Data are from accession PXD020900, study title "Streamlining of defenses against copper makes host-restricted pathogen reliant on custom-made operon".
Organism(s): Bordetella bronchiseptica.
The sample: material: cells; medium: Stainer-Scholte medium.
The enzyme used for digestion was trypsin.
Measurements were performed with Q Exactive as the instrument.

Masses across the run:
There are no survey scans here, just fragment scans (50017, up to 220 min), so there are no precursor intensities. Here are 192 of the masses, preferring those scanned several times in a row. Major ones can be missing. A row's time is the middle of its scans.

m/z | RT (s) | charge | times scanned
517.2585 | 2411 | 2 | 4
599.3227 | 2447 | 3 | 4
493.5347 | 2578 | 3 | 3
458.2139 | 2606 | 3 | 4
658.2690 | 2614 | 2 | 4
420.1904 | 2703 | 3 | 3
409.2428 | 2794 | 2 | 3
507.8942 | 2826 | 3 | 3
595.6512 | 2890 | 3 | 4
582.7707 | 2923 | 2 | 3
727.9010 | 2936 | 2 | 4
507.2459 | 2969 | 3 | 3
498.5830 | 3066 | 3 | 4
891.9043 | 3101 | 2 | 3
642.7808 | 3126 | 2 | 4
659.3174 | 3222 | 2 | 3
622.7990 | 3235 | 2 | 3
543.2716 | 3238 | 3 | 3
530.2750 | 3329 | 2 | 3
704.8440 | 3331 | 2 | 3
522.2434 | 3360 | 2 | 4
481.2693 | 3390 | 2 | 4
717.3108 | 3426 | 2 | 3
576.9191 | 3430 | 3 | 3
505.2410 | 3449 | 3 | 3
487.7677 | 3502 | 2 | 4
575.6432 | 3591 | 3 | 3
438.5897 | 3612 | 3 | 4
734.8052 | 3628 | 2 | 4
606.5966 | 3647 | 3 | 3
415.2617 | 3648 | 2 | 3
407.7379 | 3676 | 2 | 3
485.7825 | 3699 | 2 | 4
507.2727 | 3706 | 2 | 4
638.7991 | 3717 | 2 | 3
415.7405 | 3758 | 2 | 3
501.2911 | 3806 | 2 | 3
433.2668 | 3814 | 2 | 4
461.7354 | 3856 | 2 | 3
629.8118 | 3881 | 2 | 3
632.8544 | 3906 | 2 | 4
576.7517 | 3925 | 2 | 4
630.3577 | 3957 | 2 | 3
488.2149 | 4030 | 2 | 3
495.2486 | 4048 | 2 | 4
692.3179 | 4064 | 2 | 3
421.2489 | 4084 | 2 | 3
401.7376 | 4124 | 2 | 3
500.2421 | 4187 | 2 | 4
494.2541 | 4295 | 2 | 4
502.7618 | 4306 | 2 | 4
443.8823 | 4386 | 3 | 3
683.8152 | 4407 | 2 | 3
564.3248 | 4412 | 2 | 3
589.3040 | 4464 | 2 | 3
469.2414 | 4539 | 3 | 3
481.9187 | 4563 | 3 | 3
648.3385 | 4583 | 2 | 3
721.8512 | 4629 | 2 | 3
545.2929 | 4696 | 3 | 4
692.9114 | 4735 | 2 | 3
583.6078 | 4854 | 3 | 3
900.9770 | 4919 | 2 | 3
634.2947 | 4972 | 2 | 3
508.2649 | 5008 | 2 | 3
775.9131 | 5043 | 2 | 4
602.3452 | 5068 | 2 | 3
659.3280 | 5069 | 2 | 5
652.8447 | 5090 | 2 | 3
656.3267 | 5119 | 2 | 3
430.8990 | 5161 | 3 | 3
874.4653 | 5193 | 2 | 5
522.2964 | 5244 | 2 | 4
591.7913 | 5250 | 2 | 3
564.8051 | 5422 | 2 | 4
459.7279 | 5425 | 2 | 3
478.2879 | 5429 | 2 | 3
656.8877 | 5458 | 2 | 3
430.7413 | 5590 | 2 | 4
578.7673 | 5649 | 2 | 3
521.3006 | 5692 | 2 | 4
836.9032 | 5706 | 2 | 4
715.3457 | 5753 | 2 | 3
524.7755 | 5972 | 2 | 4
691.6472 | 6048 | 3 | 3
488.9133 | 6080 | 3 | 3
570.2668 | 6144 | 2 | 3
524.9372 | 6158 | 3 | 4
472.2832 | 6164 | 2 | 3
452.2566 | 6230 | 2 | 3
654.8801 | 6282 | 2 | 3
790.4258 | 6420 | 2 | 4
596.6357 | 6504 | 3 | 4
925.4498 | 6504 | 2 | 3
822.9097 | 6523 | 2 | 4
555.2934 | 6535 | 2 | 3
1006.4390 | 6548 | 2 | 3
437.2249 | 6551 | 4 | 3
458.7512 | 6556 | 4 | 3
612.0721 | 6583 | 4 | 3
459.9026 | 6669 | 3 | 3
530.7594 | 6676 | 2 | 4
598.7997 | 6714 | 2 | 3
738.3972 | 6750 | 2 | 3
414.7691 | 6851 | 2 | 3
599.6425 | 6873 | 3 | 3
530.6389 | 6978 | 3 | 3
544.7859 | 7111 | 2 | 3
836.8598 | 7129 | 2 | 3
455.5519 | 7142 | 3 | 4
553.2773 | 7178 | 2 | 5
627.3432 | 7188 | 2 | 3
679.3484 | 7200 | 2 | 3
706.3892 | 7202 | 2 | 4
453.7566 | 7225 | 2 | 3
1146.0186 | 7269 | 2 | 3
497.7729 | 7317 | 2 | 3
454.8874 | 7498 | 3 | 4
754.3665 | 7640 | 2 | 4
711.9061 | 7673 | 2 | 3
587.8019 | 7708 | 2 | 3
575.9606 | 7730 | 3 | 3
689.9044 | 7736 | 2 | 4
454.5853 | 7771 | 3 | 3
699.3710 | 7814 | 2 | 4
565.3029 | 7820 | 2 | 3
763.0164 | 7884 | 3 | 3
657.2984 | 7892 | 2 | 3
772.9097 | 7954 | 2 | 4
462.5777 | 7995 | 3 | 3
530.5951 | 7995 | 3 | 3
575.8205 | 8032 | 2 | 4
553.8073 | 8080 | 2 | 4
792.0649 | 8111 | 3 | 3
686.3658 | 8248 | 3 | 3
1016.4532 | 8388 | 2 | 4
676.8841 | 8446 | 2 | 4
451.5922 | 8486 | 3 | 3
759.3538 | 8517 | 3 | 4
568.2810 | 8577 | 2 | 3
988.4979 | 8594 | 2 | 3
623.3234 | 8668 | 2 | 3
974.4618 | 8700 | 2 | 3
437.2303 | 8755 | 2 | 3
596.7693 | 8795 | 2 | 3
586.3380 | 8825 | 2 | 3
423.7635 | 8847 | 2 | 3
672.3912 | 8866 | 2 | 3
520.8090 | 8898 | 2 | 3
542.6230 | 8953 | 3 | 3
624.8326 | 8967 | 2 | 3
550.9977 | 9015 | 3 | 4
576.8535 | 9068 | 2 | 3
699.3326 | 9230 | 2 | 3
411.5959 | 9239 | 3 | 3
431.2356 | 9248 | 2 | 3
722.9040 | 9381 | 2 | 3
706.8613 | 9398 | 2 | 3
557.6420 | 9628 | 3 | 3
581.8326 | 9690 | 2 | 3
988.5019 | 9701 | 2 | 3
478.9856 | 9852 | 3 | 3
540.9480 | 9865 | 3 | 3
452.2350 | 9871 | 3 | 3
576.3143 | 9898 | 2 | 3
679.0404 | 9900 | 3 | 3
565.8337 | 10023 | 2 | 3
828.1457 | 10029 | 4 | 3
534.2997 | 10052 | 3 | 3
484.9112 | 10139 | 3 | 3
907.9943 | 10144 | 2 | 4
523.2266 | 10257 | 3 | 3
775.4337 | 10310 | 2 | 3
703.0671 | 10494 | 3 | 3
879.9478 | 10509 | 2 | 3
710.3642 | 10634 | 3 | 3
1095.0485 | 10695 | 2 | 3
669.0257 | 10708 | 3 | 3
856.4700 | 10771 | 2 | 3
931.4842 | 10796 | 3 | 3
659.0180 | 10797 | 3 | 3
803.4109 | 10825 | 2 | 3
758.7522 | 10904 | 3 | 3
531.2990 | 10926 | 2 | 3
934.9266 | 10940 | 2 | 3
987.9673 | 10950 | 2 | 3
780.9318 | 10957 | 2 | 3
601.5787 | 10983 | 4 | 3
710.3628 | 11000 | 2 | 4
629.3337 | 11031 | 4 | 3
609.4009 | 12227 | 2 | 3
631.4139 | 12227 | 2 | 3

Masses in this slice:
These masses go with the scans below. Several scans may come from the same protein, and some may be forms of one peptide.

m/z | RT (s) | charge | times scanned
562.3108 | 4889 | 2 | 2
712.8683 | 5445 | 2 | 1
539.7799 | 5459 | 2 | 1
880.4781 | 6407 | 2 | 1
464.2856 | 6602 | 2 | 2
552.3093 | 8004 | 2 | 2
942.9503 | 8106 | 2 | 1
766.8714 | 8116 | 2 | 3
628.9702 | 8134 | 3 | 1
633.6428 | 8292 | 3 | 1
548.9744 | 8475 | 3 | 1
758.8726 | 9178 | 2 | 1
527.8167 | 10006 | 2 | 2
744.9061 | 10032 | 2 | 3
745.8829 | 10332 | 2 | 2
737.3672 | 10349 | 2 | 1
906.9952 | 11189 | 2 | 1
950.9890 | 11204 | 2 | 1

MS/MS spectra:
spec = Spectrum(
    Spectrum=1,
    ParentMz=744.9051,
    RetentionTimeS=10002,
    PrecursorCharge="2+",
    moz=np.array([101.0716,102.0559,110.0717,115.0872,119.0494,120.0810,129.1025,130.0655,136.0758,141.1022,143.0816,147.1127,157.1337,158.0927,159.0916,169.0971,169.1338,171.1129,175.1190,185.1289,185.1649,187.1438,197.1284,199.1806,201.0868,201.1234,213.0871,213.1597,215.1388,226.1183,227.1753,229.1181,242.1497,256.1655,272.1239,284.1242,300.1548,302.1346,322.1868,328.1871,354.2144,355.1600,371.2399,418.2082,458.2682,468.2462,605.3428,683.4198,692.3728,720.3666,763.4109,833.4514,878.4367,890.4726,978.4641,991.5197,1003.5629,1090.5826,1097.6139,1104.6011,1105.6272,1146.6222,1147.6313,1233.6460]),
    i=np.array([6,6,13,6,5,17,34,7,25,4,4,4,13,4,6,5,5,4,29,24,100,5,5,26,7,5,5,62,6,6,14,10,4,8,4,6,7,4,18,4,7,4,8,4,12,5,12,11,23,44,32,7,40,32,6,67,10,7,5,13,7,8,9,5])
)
Rank 1: LAAETLGLPTSPYR - 99%
Interpreted peaks: 175.1190 [y1], 720.3666 [y6], 833.4514 [y7], 890.4726 [y8], 1003.5629 [y9], 1104.6011 [y10], 1233.6460 [y11], 185.1289 [b2], 256.1655 [b3], 158.0927 [y1-NH3], 418.2082 [y3-NH3], 468.2462 [b5-H2O], 157.1337 [a2], 272.1239 [AAE internal], 284.1242 [AET-H2O internal], 302.1346 [AET internal], 102.0559 [E immonium], 136.0758 [Y immonium]

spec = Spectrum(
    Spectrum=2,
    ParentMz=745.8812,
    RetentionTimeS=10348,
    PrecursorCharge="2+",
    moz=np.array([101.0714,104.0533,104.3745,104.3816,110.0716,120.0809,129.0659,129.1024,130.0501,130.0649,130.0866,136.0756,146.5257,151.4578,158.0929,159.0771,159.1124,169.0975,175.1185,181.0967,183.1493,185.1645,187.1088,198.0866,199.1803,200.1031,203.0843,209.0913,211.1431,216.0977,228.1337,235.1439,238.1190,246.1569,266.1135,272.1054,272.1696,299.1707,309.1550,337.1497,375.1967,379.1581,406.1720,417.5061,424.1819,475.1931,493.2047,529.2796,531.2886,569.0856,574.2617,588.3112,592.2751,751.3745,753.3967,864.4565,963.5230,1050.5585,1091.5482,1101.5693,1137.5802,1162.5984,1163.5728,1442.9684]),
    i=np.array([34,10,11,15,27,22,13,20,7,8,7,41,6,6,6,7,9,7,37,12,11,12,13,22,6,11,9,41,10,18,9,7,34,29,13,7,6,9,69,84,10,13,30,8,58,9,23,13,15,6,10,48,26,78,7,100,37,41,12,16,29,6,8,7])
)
Rank 1: QPGASSVIYGGVEAR - 99%
Interpreted peaks: 175.1185 [y1], 246.1569 [y2], 375.1967 [y3], 531.2886 [y5], 588.3112 [y6], 751.3745 [y7], 864.4565 [y8], 963.5230 [y9], 1050.5585 [y10], 1137.5802 [y11], 158.0929 [y1-NH3], 209.0913 [b2-NH3], 266.1135 [b3-NH3], 337.1497 [b4-NH3], 424.1819 [b5-NH3], 101.0714 [a1], 129.0659 [GA internal], 159.0771 [AS internal], 159.1124 [SV-CO internal], 169.0975 [SV-H2O internal], 187.1088 [SV internal], 198.0866 [GAS-H2O internal], 216.0977 [GAS internal], 136.0756 [Y immonium]

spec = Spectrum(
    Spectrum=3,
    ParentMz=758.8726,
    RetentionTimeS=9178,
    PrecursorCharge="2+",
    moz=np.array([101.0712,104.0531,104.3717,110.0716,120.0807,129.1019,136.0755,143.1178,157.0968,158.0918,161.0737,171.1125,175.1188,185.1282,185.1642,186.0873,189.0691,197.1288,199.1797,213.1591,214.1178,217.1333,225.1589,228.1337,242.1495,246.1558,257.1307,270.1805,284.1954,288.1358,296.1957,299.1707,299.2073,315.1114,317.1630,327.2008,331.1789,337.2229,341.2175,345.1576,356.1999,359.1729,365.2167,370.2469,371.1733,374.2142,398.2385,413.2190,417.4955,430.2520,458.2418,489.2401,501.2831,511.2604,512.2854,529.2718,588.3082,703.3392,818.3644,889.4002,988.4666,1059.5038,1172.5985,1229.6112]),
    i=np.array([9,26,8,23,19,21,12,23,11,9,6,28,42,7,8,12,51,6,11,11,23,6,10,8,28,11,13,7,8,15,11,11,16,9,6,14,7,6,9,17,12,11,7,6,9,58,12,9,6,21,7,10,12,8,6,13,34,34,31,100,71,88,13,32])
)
Rank 1: MGVGLAVADDVDQAR - 99%
Interpreted peaks: 175.1188 [y1], 246.1558 [y2], 374.2142 [y3], 489.2401 [y4], 588.3082 [y5], 703.3392 [y6], 818.3644 [y7], 889.4002 [y8], 988.4666 [y9], 1059.5038 [y10], 1172.5985 [y11], 1229.6112 [y12], 189.0691 [b2], 288.1358 [b3], 345.1576 [b4], 458.2418 [b5], 158.0918 [y1-NH3], 161.0737 [a2], 317.1630 [a4], 129.1019 [GV-CO internal], 143.1178 [GL-CO internal], 157.0968 [GV internal], 171.1125 [GL internal], 185.1282 [LA internal], 214.1178 [GVG internal], 242.1495 [GLA internal], 270.1805 [VGL internal], 284.1954 [LAV internal], 327.2008 [GVGL internal], 341.2175 [VGLA internal], 101.0712 [Q immonium], 104.0531 [M immonium]

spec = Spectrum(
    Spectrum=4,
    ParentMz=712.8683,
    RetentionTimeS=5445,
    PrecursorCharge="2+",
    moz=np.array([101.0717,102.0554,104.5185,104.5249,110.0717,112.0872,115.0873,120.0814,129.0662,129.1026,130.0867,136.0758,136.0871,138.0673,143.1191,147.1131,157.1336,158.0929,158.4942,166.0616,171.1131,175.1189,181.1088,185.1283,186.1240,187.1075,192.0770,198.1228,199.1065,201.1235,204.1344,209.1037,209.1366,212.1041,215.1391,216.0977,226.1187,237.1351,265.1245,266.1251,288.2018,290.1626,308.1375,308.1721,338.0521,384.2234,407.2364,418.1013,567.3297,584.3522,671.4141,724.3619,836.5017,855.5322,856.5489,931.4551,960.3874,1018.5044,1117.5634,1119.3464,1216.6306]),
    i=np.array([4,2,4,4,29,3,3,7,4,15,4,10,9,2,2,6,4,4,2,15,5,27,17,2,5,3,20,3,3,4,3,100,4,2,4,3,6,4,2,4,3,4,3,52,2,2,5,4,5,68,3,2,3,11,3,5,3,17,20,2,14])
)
Rank 1: AHVVSMTDPQALR - 99%
Interpreted peaks: 175.1189 [y1], 288.2018 [y2], 584.3522 [y5], 931.4551 [y8], 1018.5044 [y9], 1117.5634 [y10], 1216.6306 [y11], 209.1037 [b2], 308.1721 [b3], 407.2364 [b4], 158.0929 [y1-NH3], 567.3297 [y5-NH3], 290.1626 [b3-H2O], 181.1088 [a2], 157.1336 [AL-CO internal], 185.1283 [AL internal], 187.1075 [VS internal], 198.1228 [PQ-CO internal], 226.1187 [PQ internal], 237.1351 [HV internal], 101.0717 [Q immonium], 110.0717 [H immonium], 112.0872 [R-NH3 immonium]

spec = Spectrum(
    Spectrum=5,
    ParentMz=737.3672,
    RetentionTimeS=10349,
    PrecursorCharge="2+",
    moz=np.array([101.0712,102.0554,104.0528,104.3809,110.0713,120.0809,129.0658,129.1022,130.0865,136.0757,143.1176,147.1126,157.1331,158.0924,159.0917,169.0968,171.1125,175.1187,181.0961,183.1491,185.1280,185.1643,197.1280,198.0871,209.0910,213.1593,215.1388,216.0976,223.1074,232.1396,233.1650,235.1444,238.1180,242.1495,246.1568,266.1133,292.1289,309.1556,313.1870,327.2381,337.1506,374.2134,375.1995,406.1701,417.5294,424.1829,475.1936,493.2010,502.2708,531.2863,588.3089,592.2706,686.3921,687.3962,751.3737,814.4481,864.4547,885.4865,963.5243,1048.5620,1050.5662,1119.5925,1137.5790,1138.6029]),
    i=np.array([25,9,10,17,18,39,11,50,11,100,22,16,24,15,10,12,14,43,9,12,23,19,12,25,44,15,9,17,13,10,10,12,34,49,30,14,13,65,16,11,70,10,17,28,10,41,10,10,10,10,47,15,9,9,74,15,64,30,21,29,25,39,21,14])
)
Against scan 2, this peptide measures about 17.03 Da lighter. Recurring here: scan 2's y3, y5, y6, y7, y8, y9, y10 and y11.
Rank 1: (-17.03)-QPGASSVIYGGVEAR - 99%
Interpreted peaks: 175.1187 [y1], 246.1568 [y2], 375.1995 [y3], 531.2863 [y5], 588.3089 [y6], 751.3737 [y7], 864.4547 [y8], 963.5243 [y9], 1050.5662 [y10], 1137.5790 [y11], 209.0910 [b2], 266.1133 [b3], 337.1506 [b4], 424.1829 [b5], 158.0924 [y1-NH3], 406.1701 [b5-H2O], 493.2010 [b6-H2O], 592.2706 [b7-H2O], 181.0961 [a2], 238.1180 [a3], 309.1556 [a4], 129.0658 [GA internal], 185.1643 [VI-CO internal], 198.0871 [GAS-H2O internal], 213.1593 [VI internal], 216.0976 [GAS internal], 101.0712 [Q immonium], 102.0554 [E immonium], 136.0757 [Y immonium]
Probable second peptide in the scan: ALGIAYAQALQAAGR (2+, m/z 737.41): 185.1280 [b2], 232.1396 [y2], 242.1495 [b3], 374.2134 [y4], 502.2708 [y5], 686.3921 [y7], 814.4481 [y8], 885.4865 [y9], 1119.5925 [y11]

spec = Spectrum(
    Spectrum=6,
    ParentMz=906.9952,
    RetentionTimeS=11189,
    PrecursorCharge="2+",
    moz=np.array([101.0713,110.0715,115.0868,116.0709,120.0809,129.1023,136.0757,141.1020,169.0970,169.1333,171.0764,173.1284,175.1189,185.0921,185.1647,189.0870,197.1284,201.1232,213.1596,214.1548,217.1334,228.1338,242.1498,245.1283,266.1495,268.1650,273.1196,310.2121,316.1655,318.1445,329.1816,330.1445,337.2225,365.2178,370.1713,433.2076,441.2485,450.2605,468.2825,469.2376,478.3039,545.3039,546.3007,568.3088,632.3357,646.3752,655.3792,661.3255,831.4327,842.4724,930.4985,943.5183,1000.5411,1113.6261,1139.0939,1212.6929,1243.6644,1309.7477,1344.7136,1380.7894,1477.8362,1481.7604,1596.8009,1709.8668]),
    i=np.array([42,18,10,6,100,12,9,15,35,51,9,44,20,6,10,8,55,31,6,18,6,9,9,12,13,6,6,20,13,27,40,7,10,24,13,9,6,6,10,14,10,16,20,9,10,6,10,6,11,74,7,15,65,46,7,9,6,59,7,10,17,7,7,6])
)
Rank 1: STFPAPVLGTPLSPTATR - 99%
Interpreted peaks: 175.1189 [y1], 545.3039 [y5], 632.3357 [y6], 842.4724 [y8], 943.5183 [y9], 1000.5411 [y10], 1113.6261 [y11], 1212.6929 [y12], 1309.7477 [y13], 655.3792 [y13++], 1380.7894 [y14], 1477.8362 [y15], 189.0870 [b2], 433.2076 [b4], 646.3752 [y13-H2O++], 171.0764 [b2-H2O], 318.1445 [b3-H2O], 141.1020 [PA-CO internal], 169.0970 [PA internal], 169.1333 [PV-CO internal], 173.1284 [LS-CO internal], 185.0921 [SP internal], 185.1647 [VL-CO internal], 197.1284 [PV internal], 201.1232 [LS internal], 213.1596 [VL internal], 217.1334 [FP-CO internal], 245.1283 [FP internal], 266.1495 [PAP internal], 268.1650 [APV internal], 310.2121 [PVL internal], 316.1655 [FPA internal], 365.2178 [PAPV internal], 468.2825 [PVLGT internal], 478.3039 [PAPVL internal], 120.0809 [F immonium]

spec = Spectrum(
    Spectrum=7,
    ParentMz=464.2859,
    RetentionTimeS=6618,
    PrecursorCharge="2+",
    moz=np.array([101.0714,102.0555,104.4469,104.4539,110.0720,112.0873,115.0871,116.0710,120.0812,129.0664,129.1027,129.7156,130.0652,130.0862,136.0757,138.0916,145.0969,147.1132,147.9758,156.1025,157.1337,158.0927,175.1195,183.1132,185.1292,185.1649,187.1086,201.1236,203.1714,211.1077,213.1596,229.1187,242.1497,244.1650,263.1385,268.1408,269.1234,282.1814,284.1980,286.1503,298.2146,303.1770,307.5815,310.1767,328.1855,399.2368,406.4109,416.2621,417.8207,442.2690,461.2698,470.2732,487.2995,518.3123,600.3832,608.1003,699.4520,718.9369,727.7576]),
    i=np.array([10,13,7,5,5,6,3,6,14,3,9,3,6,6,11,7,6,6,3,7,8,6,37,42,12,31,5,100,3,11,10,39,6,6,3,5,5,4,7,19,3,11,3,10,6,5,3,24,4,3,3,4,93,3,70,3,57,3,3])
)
Rank 1: EVVIALQR - 99%
Interpreted peaks: 175.1195 [y1], 303.1770 [y2], 416.2621 [y3], 487.2995 [y4], 600.3832 [y5], 699.4520 [y6], 229.1187 [b2], 328.1855 [b3], 158.0927 [y1-NH3], 286.1503 [y2-NH3], 399.2368 [y3-NH3], 470.2732 [y4-NH3], 211.1077 [b2-H2O], 310.1767 [b3-H2O], 102.0555 [a1], 201.1236 [a2], 157.1337 [IA-CO internal], 185.1292 [IA internal], 185.1649 [VI-CO internal], 213.1596 [VI internal], 242.1497 [LQ internal], 284.1980 [VIA internal], 298.2146 [IAL internal], 101.0714 [Q immonium], 112.0873 [R-NH3 immonium]

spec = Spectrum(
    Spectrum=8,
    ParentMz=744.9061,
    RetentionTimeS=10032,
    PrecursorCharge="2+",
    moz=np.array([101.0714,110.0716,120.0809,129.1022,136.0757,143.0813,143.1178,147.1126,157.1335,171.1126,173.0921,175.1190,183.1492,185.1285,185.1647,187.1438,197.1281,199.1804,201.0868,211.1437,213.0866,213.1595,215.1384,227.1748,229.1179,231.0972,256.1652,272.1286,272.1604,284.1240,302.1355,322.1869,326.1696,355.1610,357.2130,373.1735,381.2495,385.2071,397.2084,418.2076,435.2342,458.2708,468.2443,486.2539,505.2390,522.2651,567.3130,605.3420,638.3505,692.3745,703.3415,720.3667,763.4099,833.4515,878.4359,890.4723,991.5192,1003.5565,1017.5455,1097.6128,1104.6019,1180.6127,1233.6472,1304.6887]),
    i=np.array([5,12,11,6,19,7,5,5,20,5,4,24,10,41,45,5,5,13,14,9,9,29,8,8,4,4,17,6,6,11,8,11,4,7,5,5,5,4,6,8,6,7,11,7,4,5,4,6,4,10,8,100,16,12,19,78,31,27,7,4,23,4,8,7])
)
Same precursor as scan 1. Recurring here: scan 1's b3, y1, y6, y7, y8, y9, y10 and y11.
Rank 1: LAAETLGLPTSPYR - 99%
Interpreted peaks: 175.1190 [y1], 435.2342 [y3], 522.2651 [y4], 720.3667 [y6], 833.4515 [y7], 890.4723 [y8], 1003.5565 [y9], 1104.6019 [y10], 1233.6472 [y11], 1304.6887 [y12], 185.1285 [b2], 256.1652 [b3], 385.2071 [b4], 486.2539 [b5], 418.2076 [y3-NH3], 505.2390 [y4-NH3], 703.3415 [y6-NH3], 468.2443 [b5-H2O], 638.3505 [b7-H2O], 157.1335 [a2], 357.2130 [a4], 143.0813 [AA internal], 143.1178 [LG-CO internal], 171.1126 [LG internal], 173.0921 [AE-CO internal], 183.1492 [LP-CO internal], 187.1438 [TL-CO internal], 197.1281 [TL-H2O internal], 201.0868 [AE internal], 211.1437 [LP internal], 213.0866 [ET-H2O internal], 215.1384 [TL internal], 231.0972 [ET internal], 272.1604 [TLG internal], 284.1240 [AET-H2O internal], 302.1355 [AET internal], 373.1735 [AAET internal], 381.2495 [LGLP internal], 136.0757 [Y immonium]

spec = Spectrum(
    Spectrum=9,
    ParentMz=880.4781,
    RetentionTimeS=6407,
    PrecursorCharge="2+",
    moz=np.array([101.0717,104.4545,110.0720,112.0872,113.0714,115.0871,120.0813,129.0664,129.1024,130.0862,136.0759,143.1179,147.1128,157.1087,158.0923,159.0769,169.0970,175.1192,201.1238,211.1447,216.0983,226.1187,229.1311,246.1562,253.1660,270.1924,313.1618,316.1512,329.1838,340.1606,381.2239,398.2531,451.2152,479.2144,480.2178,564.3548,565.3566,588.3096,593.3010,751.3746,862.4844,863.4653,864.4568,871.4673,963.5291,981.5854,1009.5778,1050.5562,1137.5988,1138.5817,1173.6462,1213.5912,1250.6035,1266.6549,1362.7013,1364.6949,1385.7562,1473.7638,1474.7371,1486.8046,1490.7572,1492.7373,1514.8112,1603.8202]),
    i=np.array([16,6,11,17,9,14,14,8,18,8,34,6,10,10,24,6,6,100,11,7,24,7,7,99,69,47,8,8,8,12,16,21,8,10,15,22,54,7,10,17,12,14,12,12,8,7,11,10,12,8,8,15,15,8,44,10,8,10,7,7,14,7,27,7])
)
Against scan 2, this peptide measures about 269.19 Da heavier. The peaks in common include scan 2's y1, y2, y6, y7, y8, y9, y10 and y11.
Rank 1: LRQPGASSVIYGGVEAR - 99%
Interpreted peaks: 175.1192 [y1], 246.1562 [y2], 588.3096 [y6], 751.3746 [y7], 864.4568 [y8], 963.5291 [y9], 1050.5562 [y10], 1137.5988 [y11], 1362.7013 [y14], 1490.7572 [y15], 270.1924 [b2], 398.2531 [b3], 1009.5778 [b10], 1385.7562 [b14], 1514.8112 [b15], 157.1087 [y1-H2O], 158.0923 [y1-NH3], 229.1311 [y2-NH3], 253.1660 [b2-NH3], 381.2239 [b3-NH3], 981.5854 [a10], 1486.8046 [a15], 871.4673 [p-H2O++], 129.0664 [GA internal], 159.0769 [AS internal], 216.0983 [GAS internal], 226.1187 [QP internal], 101.0717 [Q immonium], 112.0872 [R-NH3 immonium], 136.0759 [Y immonium]

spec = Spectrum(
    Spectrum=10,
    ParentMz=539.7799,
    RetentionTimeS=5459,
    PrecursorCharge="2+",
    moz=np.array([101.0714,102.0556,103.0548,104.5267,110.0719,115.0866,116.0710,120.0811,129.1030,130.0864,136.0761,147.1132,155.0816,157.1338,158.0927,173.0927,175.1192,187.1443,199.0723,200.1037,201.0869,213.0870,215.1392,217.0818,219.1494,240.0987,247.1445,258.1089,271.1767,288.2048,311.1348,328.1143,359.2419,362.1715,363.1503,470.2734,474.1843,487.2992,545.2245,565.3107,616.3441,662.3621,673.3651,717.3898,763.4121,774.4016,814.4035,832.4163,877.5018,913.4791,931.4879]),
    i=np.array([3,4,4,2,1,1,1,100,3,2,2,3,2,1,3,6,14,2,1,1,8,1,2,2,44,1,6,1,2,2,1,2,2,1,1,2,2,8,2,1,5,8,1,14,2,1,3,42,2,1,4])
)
Rank 1: FVDTEQALR - 99%
Interpreted peaks: 175.1192 [y1], 288.2048 [y2], 359.2419 [y3], 487.2992 [y4], 616.3441 [y5], 717.3898 [y6], 832.4163 [y7], 931.4879 [y8], 247.1445 [b2], 362.1715 [b3], 158.0927 [y1-NH3], 271.1767 [y2-NH3], 470.2734 [y4-NH3], 814.4035 [y7-H2O], 913.4791 [y8-H2O], 219.1494 [a2], 199.0723 [DT-H2O internal], 200.1037 [QA internal], 217.0818 [DT internal], 240.0987 [EQ-H2O internal], 258.1089 [EQ internal], 474.1843 [DTEQ internal], 101.0714 [Q immonium], 102.0556 [E immonium], 120.0811 [F immonium]

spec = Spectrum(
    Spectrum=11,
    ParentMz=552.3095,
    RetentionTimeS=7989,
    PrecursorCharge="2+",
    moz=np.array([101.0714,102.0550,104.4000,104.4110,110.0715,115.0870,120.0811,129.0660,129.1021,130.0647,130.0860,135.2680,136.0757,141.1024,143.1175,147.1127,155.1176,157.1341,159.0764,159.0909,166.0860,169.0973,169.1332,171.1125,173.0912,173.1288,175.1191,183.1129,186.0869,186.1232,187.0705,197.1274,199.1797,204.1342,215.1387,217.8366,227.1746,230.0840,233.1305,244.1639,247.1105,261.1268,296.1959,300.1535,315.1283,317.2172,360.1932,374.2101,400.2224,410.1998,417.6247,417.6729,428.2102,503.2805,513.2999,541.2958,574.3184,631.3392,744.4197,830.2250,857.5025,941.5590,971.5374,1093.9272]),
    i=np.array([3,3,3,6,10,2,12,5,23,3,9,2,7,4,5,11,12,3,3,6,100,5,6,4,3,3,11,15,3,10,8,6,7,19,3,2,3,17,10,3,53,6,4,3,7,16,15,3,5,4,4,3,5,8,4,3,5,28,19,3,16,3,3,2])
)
Rank 1: VM(+15.99)LLGAGELGK - 99%
Interpreted peaks: 147.1127 [y1], 204.1342 [y2], 317.2172 [y3], 503.2805 [y5], 574.3184 [y6], 631.3392 [y7], 744.4197 [y8], 857.5025 [y9], 247.1105 [b2], 360.1932 [b3], 129.1021 [y1-H2O], 130.0860 [y1-NH3], 186.1232 [y2-H2O], 183.1129 [b2-CH4SO], 296.1959 [b3-CH4SO], 186.0869 [GAG internal], 300.1535 [GEL internal], 315.1283 [GAGE internal], 374.2101 [M(+15.99)LL internal], 102.0550 [E immonium]

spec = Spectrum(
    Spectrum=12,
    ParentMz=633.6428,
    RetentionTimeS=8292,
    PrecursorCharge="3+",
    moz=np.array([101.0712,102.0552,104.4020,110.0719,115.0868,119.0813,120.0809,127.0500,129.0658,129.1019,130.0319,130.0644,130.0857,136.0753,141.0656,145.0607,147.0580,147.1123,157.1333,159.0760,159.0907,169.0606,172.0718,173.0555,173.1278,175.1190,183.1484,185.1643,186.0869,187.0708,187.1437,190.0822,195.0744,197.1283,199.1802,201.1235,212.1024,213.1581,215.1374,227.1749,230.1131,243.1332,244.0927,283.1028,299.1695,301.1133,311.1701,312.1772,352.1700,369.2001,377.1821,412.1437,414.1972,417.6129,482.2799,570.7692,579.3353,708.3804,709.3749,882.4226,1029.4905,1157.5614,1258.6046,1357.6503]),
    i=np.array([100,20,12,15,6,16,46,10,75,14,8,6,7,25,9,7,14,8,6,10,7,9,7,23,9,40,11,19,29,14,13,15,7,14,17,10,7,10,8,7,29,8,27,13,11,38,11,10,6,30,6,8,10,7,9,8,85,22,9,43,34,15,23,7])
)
Rank 1: GADGQIVTQFC(+71.04)EPIGHR - 90%
Interpreted peaks: 175.1190 [y1], 312.1772 [y2], 369.2001 [y3], 482.2799 [y4], 579.3353 [y5], 708.3804 [y6], 882.4226 [y7], 1029.4905 [y8], 1157.5614 [y9], 1258.6046 [y10], 1357.6503 [y11], 129.0658 [b2], 244.0927 [b3], 301.1133 [b4], 352.1700 [y3-NH3], 570.7692 [y9-NH3++], 283.1028 [b4-H2O], 412.1437 [b5-NH3], 101.0712 [a2], 145.0607 [DG-CO internal], 159.0760 [AD-CO internal], 173.0555 [DG internal], 173.1278 [VT-CO internal], 185.1643 [IV-CO internal], 186.0869 [GQ internal], 187.0708 [AD internal], 201.1235 [VT internal], 212.1024 [TQ-H2O internal], 213.1581 [IV internal], 230.1131 [TQ internal], 299.1695 [GQI internal], 377.1821 [TQF internal], 414.1972 [DGQI internal], 102.0552 [E immonium], 110.0719 [H immonium], 120.0809 [F immonium]

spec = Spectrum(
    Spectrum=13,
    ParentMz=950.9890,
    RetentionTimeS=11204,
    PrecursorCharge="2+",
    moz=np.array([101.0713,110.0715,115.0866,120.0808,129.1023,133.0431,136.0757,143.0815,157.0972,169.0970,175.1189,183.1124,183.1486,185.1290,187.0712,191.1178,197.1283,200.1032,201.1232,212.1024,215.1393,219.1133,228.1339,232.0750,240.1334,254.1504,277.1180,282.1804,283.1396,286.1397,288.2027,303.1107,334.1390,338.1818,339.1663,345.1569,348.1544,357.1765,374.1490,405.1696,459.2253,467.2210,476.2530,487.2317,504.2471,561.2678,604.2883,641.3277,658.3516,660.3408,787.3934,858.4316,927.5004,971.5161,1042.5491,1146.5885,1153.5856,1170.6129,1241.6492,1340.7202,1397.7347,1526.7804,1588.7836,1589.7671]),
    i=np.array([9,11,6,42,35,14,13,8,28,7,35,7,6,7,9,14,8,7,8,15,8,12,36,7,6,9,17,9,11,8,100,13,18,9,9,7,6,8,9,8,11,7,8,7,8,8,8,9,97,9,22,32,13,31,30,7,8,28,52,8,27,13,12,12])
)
Rank 1: GVAFEGVAQALAEPGTDIR - 99%
Interpreted peaks: 175.1189 [y1], 288.2027 [y2], 658.3516 [y6], 787.3934 [y7], 858.4316 [y8], 971.5161 [y9], 1042.5491 [y10], 1170.6129 [y11], 1241.6492 [y12], 1340.7202 [y13], 1397.7347 [y14], 1526.7804 [y15], 157.0972 [b2], 228.1339 [b3], 504.2471 [b5], 561.2678 [b6], 660.3408 [b7], 641.3277 [y6-NH3], 1153.5856 [y11-NH3], 129.1023 [a2], 476.2530 [a5], 185.1290 [AL internal], 187.0712 [EG internal], 191.1178 [AF-CO internal], 200.1032 [AQ internal], 219.1133 [AF internal], 277.1180 [FE internal], 286.1397 [EGV internal], 334.1390 [FEG internal], 348.1544 [AFE internal], 357.1765 [EGVA internal], 101.0713 [Q immonium], 120.0808 [F immonium]

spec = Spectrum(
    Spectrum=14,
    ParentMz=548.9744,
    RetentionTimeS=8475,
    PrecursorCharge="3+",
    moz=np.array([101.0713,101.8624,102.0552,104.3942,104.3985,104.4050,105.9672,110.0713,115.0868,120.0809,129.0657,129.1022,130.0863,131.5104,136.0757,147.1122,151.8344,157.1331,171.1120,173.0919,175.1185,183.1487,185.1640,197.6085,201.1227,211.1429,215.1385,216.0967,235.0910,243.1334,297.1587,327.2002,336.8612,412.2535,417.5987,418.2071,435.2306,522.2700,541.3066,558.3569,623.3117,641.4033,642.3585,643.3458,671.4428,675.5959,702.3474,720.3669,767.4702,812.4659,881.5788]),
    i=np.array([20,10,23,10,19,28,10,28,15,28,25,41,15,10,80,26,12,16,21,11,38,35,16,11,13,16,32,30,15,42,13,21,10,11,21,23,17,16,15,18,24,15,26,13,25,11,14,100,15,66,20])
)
Against scan 8, the neutral mass is about 156.10 Da heavier. The peaks in common include scan 8's y1, y3, y4 and y6. Shifted by that mass: that scan's b4 to 541.3066 (b5 here), b5 to 642.3585 (b6 here).
Rank 1: RLAAETLGLPTSPYR - 99%
Interpreted peaks: 175.1185 [y1], 435.2306 [y3], 522.2700 [y4], 623.3117 [y5], 720.3669 [y6], 541.3066 [b5], 642.3585 [b6], 812.4659 [b8], 418.2071 [y3-NH3], 702.3474 [y6-H2O], 102.0552 [E immonium], 136.0757 [Y immonium]

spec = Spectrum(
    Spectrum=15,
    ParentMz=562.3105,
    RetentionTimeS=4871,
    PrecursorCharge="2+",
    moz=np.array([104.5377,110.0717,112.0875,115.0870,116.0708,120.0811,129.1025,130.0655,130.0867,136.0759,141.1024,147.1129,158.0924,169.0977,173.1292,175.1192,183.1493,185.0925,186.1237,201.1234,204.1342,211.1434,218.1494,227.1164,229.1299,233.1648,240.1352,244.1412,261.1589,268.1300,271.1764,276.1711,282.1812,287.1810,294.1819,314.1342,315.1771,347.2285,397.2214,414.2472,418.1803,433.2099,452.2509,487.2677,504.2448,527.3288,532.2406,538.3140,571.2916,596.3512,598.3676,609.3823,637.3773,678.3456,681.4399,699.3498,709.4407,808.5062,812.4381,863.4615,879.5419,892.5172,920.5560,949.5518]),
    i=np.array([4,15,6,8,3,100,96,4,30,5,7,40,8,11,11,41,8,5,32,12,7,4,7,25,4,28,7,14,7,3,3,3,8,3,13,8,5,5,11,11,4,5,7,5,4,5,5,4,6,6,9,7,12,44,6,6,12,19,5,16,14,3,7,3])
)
Rank 1: LFGKPESFAK - 99%
Interpreted peaks: 147.1129 [y1], 218.1494 [y2], 452.2509 [y4], 678.3456 [y6], 863.4615 [y8], 261.1589 [b2], 129.1025 [y1-H2O], 130.0867 [y1-NH3], 201.1234 [y2-NH3], 233.1648 [a2], 314.1342 [PES internal], 532.2406 [PESFA internal], 120.0811 [F immonium]
Probable second peptide in the scan: SRAPLALPAAR (2+, m/z 561.84): 175.1192 [y1], 244.1412 [b2], 315.1771 [b3], 414.2472 [y4], 527.3288 [y5], 596.3512 [b6], 598.3676 [y6], 808.5062 [y8], 879.5419 [y9]

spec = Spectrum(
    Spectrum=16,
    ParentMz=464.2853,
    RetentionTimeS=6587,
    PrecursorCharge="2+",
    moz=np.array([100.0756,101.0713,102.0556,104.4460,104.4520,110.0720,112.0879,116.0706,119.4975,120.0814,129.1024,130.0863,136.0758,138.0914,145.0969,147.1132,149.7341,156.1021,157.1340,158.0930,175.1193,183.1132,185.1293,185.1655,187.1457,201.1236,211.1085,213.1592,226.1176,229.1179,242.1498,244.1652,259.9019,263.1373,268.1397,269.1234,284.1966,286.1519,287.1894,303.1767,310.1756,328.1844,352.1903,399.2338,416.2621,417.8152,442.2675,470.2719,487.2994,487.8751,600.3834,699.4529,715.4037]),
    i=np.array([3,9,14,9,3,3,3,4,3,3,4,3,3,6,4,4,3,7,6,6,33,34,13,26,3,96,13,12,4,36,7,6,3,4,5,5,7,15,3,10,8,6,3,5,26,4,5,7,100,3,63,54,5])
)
Same precursor as scan 7. Recurring here: scan 7's b2, b3, y1, y2, y3, y4, y5 and y6.
Rank 1: EVVIALQR - 99%
Interpreted peaks: 175.1193 [y1], 303.1767 [y2], 416.2621 [y3], 487.2994 [y4], 600.3834 [y5], 699.4529 [y6], 229.1179 [b2], 328.1844 [b3], 158.0930 [y1-NH3], 286.1519 [y2-NH3], 399.2338 [y3-NH3], 470.2719 [y4-NH3], 211.1085 [b2-H2O], 310.1756 [b3-H2O], 102.0556 [a1], 201.1236 [a2], 157.1340 [IA-CO internal], 185.1293 [IA internal], 185.1655 [VI-CO internal], 213.1592 [VI internal], 242.1498 [LQ internal], 284.1966 [VIA internal], 101.0713 [Q immonium], 112.0879 [R-NH3 immonium]

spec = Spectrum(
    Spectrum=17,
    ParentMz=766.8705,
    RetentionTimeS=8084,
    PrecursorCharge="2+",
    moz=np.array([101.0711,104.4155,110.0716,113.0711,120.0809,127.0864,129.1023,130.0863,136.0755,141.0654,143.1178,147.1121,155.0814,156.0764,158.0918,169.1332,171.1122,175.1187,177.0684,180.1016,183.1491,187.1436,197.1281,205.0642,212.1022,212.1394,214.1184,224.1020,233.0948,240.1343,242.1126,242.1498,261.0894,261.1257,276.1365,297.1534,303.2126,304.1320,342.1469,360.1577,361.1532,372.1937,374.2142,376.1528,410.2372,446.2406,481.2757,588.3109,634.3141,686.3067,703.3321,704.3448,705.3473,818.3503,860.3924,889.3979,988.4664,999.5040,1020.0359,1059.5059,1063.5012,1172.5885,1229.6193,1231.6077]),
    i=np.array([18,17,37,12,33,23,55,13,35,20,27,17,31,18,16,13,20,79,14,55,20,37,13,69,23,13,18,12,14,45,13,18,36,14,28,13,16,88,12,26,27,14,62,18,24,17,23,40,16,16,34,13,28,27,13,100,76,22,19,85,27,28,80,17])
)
Compared with scan 3, this peptide measures about 16.00 Da heavier. Shared peaks include that scan's y3, y5, y6, y8, y9, y10, y11 and y12. Shifted by that mass: that scan's b2 to 205.0642, b3 to 304.1320, b4 to 361.1532.
Rank 1: M(+15.99)GVGLAVADDVDQAR - 99%
Interpreted peaks: 175.1187 [y1], 374.2142 [y3], 588.3109 [y5], 703.3321 [y6], 889.3979 [y8], 988.4664 [y9], 1059.5059 [y10], 1172.5885 [y11], 1229.6193 [y12], 205.0642 [b2], 304.1320 [b3], 361.1532 [b4], 158.0918 [y1-NH3], 686.3067 [y6-NH3], 141.0654 [b2-CH4SO], 240.1343 [b3-CH4SO], 297.1534 [b4-CH4SO], 410.2372 [b5-CH4SO], 481.2757 [b6-CH4SO], 177.0684 [a2], 276.1365 [a3], 143.1178 [GL-CO internal], 171.1122 [GL internal], 214.1184 [GVG internal], 242.1498 [GLA internal], 101.0711 [Q immonium]

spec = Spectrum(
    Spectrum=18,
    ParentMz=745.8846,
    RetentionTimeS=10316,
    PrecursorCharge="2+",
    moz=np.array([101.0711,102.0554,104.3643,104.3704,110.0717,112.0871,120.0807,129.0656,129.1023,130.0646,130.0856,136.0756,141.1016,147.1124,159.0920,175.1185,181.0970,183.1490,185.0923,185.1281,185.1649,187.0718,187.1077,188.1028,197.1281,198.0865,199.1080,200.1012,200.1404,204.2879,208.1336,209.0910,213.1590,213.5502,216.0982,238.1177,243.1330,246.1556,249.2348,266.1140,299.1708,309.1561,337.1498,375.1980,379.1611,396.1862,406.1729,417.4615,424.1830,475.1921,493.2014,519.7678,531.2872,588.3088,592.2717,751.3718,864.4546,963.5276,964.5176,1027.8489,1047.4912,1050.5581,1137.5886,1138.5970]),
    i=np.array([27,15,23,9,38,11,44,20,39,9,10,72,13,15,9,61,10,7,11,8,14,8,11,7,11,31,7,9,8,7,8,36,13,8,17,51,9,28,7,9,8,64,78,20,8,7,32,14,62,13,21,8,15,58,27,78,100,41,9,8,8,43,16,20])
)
The same precursor as scan 2. Recurring here: that scan's y3, y5, y6, y7, y8, y9, y10 and y11.
Rank 1: QPGASSVIYGGVEAR - 99%
Interpreted peaks: 175.1185 [y1], 246.1556 [y2], 375.1980 [y3], 531.2872 [y5], 588.3088 [y6], 751.3718 [y7], 864.4546 [y8], 963.5276 [y9], 1050.5581 [y10], 1137.5886 [y11], 209.0910 [b2-NH3], 266.1140 [b3-NH3], 337.1498 [b4-NH3], 424.1830 [b5-NH3], 101.0711 [a1], 129.0656 [GA internal], 185.1649 [VI-CO internal], 187.1077 [SV internal], 198.0865 [GAS-H2O internal], 213.1590 [VI internal], 216.0982 [GAS internal], 102.0554 [E immonium], 112.0871 [R-NH3 immonium], 136.0756 [Y immonium], 1138.5970 [y11 isotope]

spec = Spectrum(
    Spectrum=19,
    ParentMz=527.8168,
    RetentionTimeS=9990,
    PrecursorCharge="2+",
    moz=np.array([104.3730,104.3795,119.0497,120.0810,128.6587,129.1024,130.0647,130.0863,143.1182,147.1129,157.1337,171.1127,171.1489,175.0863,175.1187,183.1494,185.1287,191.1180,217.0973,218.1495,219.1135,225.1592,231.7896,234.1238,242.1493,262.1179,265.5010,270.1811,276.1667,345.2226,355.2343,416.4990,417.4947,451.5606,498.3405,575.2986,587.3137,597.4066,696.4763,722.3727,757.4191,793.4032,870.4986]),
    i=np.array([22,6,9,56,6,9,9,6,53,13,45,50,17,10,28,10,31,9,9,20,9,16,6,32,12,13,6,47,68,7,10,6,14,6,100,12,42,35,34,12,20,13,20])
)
Rank 1: ALLGLPVDTR - 99%
Interpreted peaks: 175.1187 [y1], 276.1667 [y2], 587.3137 [y5], 757.4191 [y7], 870.4986 [y8], 185.1287 [b2], 355.2343 [b4], 157.1337 [a2]

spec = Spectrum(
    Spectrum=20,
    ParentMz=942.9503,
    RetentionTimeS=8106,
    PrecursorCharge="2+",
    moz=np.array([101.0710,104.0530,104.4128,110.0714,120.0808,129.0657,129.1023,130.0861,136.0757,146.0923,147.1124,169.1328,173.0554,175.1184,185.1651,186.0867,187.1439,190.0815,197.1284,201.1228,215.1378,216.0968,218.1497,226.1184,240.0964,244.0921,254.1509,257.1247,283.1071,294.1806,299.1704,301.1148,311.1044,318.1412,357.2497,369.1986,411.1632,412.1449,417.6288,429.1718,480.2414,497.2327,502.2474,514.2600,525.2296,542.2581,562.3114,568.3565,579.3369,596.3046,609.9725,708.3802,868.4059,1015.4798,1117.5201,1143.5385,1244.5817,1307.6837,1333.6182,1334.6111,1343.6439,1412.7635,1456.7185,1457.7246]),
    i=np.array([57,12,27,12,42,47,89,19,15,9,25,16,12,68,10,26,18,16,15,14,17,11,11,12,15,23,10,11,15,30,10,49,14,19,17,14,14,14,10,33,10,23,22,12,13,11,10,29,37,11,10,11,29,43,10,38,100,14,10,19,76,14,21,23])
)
Against scan 12, the neutral mass is about 14.02 Da lighter. Recurring here: scan 12's b2, b3, b4, y1, y3, y5 and y6. Shifted by that mass: that scan's y7 to 868.4059, y8 to 1015.4798, y9 to 1143.5385, y10 to 1244.5817, y11 to 1343.6439.
Rank 1: GADGQIVTQFC(+57.02)EPIGHR - 99%
Interpreted peaks: 175.1184 [y1], 369.1986 [y3], 579.3369 [y5], 708.3802 [y6], 868.4059 [y7], 1015.4798 [y8], 1143.5385 [y9], 1244.5817 [y10], 1343.6439 [y11], 1456.7185 [y12], 129.0657 [b2], 244.0921 [b3], 301.1148 [b4], 429.1718 [b5], 542.2581 [b6], 562.3114 [y5-NH3], 283.1071 [b4-H2O], 411.1632 [b5-H2O], 412.1449 [b5-NH3], 525.2296 [b6-NH3], 101.0710 [a2], 216.0968 [a3], 514.2600 [a6], 173.0554 [DG internal], 186.0867 [GQ internal], 201.1228 [VT internal], 299.1704 [GQI internal], 110.0714 [H immonium], 120.0808 [F immonium], 1457.7246 [y12 isotope]

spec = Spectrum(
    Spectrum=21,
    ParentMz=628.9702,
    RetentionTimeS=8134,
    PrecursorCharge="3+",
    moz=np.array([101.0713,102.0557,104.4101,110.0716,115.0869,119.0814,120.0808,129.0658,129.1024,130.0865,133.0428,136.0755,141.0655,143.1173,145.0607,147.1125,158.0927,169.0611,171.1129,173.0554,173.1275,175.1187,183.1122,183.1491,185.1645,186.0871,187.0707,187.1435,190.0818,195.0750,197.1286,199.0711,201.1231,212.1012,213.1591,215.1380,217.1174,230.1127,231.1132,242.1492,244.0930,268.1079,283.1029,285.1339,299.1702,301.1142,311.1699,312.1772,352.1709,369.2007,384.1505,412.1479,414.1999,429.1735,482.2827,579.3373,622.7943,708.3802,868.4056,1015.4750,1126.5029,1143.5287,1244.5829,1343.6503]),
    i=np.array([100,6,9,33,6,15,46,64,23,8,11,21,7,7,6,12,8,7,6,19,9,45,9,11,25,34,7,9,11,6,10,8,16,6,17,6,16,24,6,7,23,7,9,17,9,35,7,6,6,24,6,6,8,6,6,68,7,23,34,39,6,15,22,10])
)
Same neutral mass as scan 20, in a different charge state and at about the same time. Recurring here: scan 20's y3, y5, y6, y7, y8, y9, y10 and y11.
Rank 1: GADGQIVTQFC(+57.02)EPIGHR - 99%
Interpreted peaks: 175.1187 [y1], 312.1772 [y2], 369.2007 [y3], 482.2827 [y4], 579.3373 [y5], 708.3802 [y6], 868.4056 [y7], 1015.4750 [y8], 1143.5287 [y9], 1244.5829 [y10], 622.7943 [y10++], 1343.6503 [y11], 129.0658 [b2], 244.0930 [b3], 301.1142 [b4], 429.1735 [b5], 158.0927 [y1-NH3], 352.1709 [y3-NH3], 1126.5029 [y9-NH3], 283.1029 [b4-H2O], 412.1479 [b5-NH3], 101.0713 [a2], 143.1173 [IG-CO internal], 145.0607 [DG-CO internal], 171.1129 [IG internal], 173.0554 [DG internal], 173.1275 [VT-CO internal], 183.1122 [VT-H2O internal], 185.1645 [IV-CO internal], 186.0871 [GQ internal], 187.0707 [AD internal], 201.1231 [VT internal], 212.1012 [TQ-H2O internal], 213.1591 [IV internal], 230.1127 [TQ internal], 242.1492 [QI internal], 299.1702 [GQI internal], 414.1999 [DGQI internal], 102.0557 [E immonium], 110.0716 [H immonium], 120.0808 [F immonium], 133.0428 [C(cam) immonium]

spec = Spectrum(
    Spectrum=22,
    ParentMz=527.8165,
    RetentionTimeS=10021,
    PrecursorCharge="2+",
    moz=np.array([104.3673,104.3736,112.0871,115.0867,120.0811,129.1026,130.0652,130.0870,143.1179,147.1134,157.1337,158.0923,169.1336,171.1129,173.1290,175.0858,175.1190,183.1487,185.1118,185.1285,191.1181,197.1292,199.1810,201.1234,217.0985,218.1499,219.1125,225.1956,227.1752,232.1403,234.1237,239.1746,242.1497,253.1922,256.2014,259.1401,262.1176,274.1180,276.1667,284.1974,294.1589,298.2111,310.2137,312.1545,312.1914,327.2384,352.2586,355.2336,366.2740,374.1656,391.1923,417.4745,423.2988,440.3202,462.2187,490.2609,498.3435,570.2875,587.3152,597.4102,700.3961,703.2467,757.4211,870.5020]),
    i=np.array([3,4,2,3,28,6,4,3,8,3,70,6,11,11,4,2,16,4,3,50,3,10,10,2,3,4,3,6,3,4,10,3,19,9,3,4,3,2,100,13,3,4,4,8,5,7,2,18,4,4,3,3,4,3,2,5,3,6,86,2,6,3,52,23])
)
Same precursor as scan 19. The peaks in common include that scan's b2, b4, y1, y2, y5, y7 and y8.
Rank 1: ALLGLPVDTR - 99%
Interpreted peaks: 175.1190 [y1], 276.1667 [y2], 391.1923 [y3], 490.2609 [y4], 587.3152 [y5], 294.1589 [y5++], 700.3961 [y6], 757.4211 [y7], 870.5020 [y8], 185.1285 [b2], 298.2111 [b3], 355.2336 [b4], 158.0923 [y1-NH3], 259.1401 [y2-NH3], 374.1656 [y3-NH3], 570.2875 [y5-NH3], 157.1337 [a2], 327.2384 [a4], 143.1179 [LG-CO internal], 169.1336 [PV-CO internal], 171.1129 [LG internal], 197.1292 [PV internal], 199.1810 [LL-CO internal], 227.1752 [LL internal], 284.1974 [LLG internal], 310.2137 [LPV internal], 312.1545 [PVD internal], 112.0871 [R-NH3 immonium]

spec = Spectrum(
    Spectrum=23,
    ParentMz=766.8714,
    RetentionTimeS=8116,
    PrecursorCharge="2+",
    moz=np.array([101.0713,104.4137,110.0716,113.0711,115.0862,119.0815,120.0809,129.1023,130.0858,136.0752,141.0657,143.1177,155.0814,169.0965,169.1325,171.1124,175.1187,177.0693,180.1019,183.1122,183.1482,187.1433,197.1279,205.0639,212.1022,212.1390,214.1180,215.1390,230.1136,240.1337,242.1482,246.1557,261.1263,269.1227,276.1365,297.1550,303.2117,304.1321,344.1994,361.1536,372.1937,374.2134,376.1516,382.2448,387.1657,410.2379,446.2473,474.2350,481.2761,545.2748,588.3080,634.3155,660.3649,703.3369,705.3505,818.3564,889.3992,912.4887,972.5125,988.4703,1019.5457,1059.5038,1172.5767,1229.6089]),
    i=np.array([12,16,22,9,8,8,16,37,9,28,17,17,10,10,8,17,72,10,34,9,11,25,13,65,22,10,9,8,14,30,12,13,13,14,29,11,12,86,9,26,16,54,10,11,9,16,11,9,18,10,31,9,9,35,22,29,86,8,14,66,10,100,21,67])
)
The same precursor as scan 17. Shared peaks include scan 17's y1, y3, y5, y6, y8, y9, y10 and y12.
Rank 1: M(+15.99)GVGLAVADDVDQAR - 99%
Interpreted peaks: 175.1187 [y1], 246.1557 [y2], 374.2134 [y3], 588.3080 [y5], 703.3369 [y6], 818.3564 [y7], 889.3992 [y8], 988.4703 [y9], 1059.5038 [y10], 1229.6089 [y12], 205.0639 [b2], 304.1321 [b3], 361.1536 [b4], 474.2350 [b5], 545.2748 [b6], 141.0657 [b2-CH4SO], 240.1337 [b3-CH4SO], 297.1550 [b4-CH4SO], 410.2379 [b5-CH4SO], 481.2761 [b6-CH4SO], 177.0693 [a2], 276.1365 [a3], 143.1177 [GL-CO internal], 171.1124 [GL internal], 214.1180 [GVG internal], 242.1482 [GLA internal], 101.0713 [Q immonium]

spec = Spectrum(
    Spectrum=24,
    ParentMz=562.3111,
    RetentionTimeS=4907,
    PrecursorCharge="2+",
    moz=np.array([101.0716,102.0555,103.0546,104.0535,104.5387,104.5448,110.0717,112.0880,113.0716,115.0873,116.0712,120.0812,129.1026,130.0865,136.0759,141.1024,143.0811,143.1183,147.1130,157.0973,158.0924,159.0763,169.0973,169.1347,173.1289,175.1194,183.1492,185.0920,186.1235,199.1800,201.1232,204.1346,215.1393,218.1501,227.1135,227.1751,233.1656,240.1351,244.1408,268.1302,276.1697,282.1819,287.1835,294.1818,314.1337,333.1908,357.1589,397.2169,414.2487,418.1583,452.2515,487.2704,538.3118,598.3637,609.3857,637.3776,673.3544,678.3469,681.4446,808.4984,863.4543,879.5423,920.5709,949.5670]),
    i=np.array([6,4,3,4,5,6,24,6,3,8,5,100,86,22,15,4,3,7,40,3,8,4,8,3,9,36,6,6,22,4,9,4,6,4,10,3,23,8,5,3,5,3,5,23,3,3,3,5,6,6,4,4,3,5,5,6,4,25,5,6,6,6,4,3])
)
Same precursor as scan 15. The peaks in common include that scan's y1, y2, y4 and y6.
Rank 1: LFGKPESFAK - 98%
Interpreted peaks: 147.1130 [y1], 218.1501 [y2], 452.2515 [y4], 678.3469 [y6], 129.1026 [y1-H2O], 130.0865 [y1-NH3], 201.1232 [y2-NH3], 233.1656 [a2], 314.1337 [PES internal], 333.1908 [FGK internal], 102.0555 [E immonium], 120.0812 [F immonium]

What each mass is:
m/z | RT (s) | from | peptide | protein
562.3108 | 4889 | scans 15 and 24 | LFGKPESFAK | purT
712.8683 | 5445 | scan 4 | AHVVSMTDPQALR | purT
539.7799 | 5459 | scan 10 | FVDTEQALR | purT
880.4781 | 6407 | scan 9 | LRQPGASSVIYGGVEAR | purT
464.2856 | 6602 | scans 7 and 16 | EVVIALQR | purT
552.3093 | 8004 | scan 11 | VM(+15.99)LLGAGELGK | purT
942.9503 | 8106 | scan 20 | GADGQIVTQFC(+57.02)EPIGHR | purT
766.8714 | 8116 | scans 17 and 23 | M(+15.99)GVGLAVADDVDQAR | purT
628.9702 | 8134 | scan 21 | GADGQIVTQFC(+57.02)EPIGHR | purT
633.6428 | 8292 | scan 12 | GADGQIVTQFC(+71.04)EPIGHR | purT
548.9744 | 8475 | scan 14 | RLAAETLGLPTSPYR | purT
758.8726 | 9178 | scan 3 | MGVGLAVADDVDQAR | purT
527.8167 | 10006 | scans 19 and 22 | ALLGLPVDTR | purT
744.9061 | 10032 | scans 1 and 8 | LAAETLGLPTSPYR | purT
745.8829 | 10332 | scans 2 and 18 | QPGASSVIYGGVEAR | purT
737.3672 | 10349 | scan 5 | (-17.03)-QPGASSVIYGGVEAR | purT
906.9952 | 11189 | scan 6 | STFPAPVLGTPLSPTATR | purT
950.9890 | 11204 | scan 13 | GVAFEGVAQALAEPGTDIR | purT

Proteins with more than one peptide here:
- Scans 1, 2, 3, 4, 5, 6, 7, 8, 9, 10, 11, 12, 13, 14, 15, 16, 17, 18, 19, 20, 21, 22, 23 and 24: 14 peptides of Formate-dependent phosphoribosylglycinamide formyltransferase (purT, Q7WEY0). These scans cover residues 2-38, 61-73, 125-148, 220-236, 318-373 and 376-390 of its 406 residues.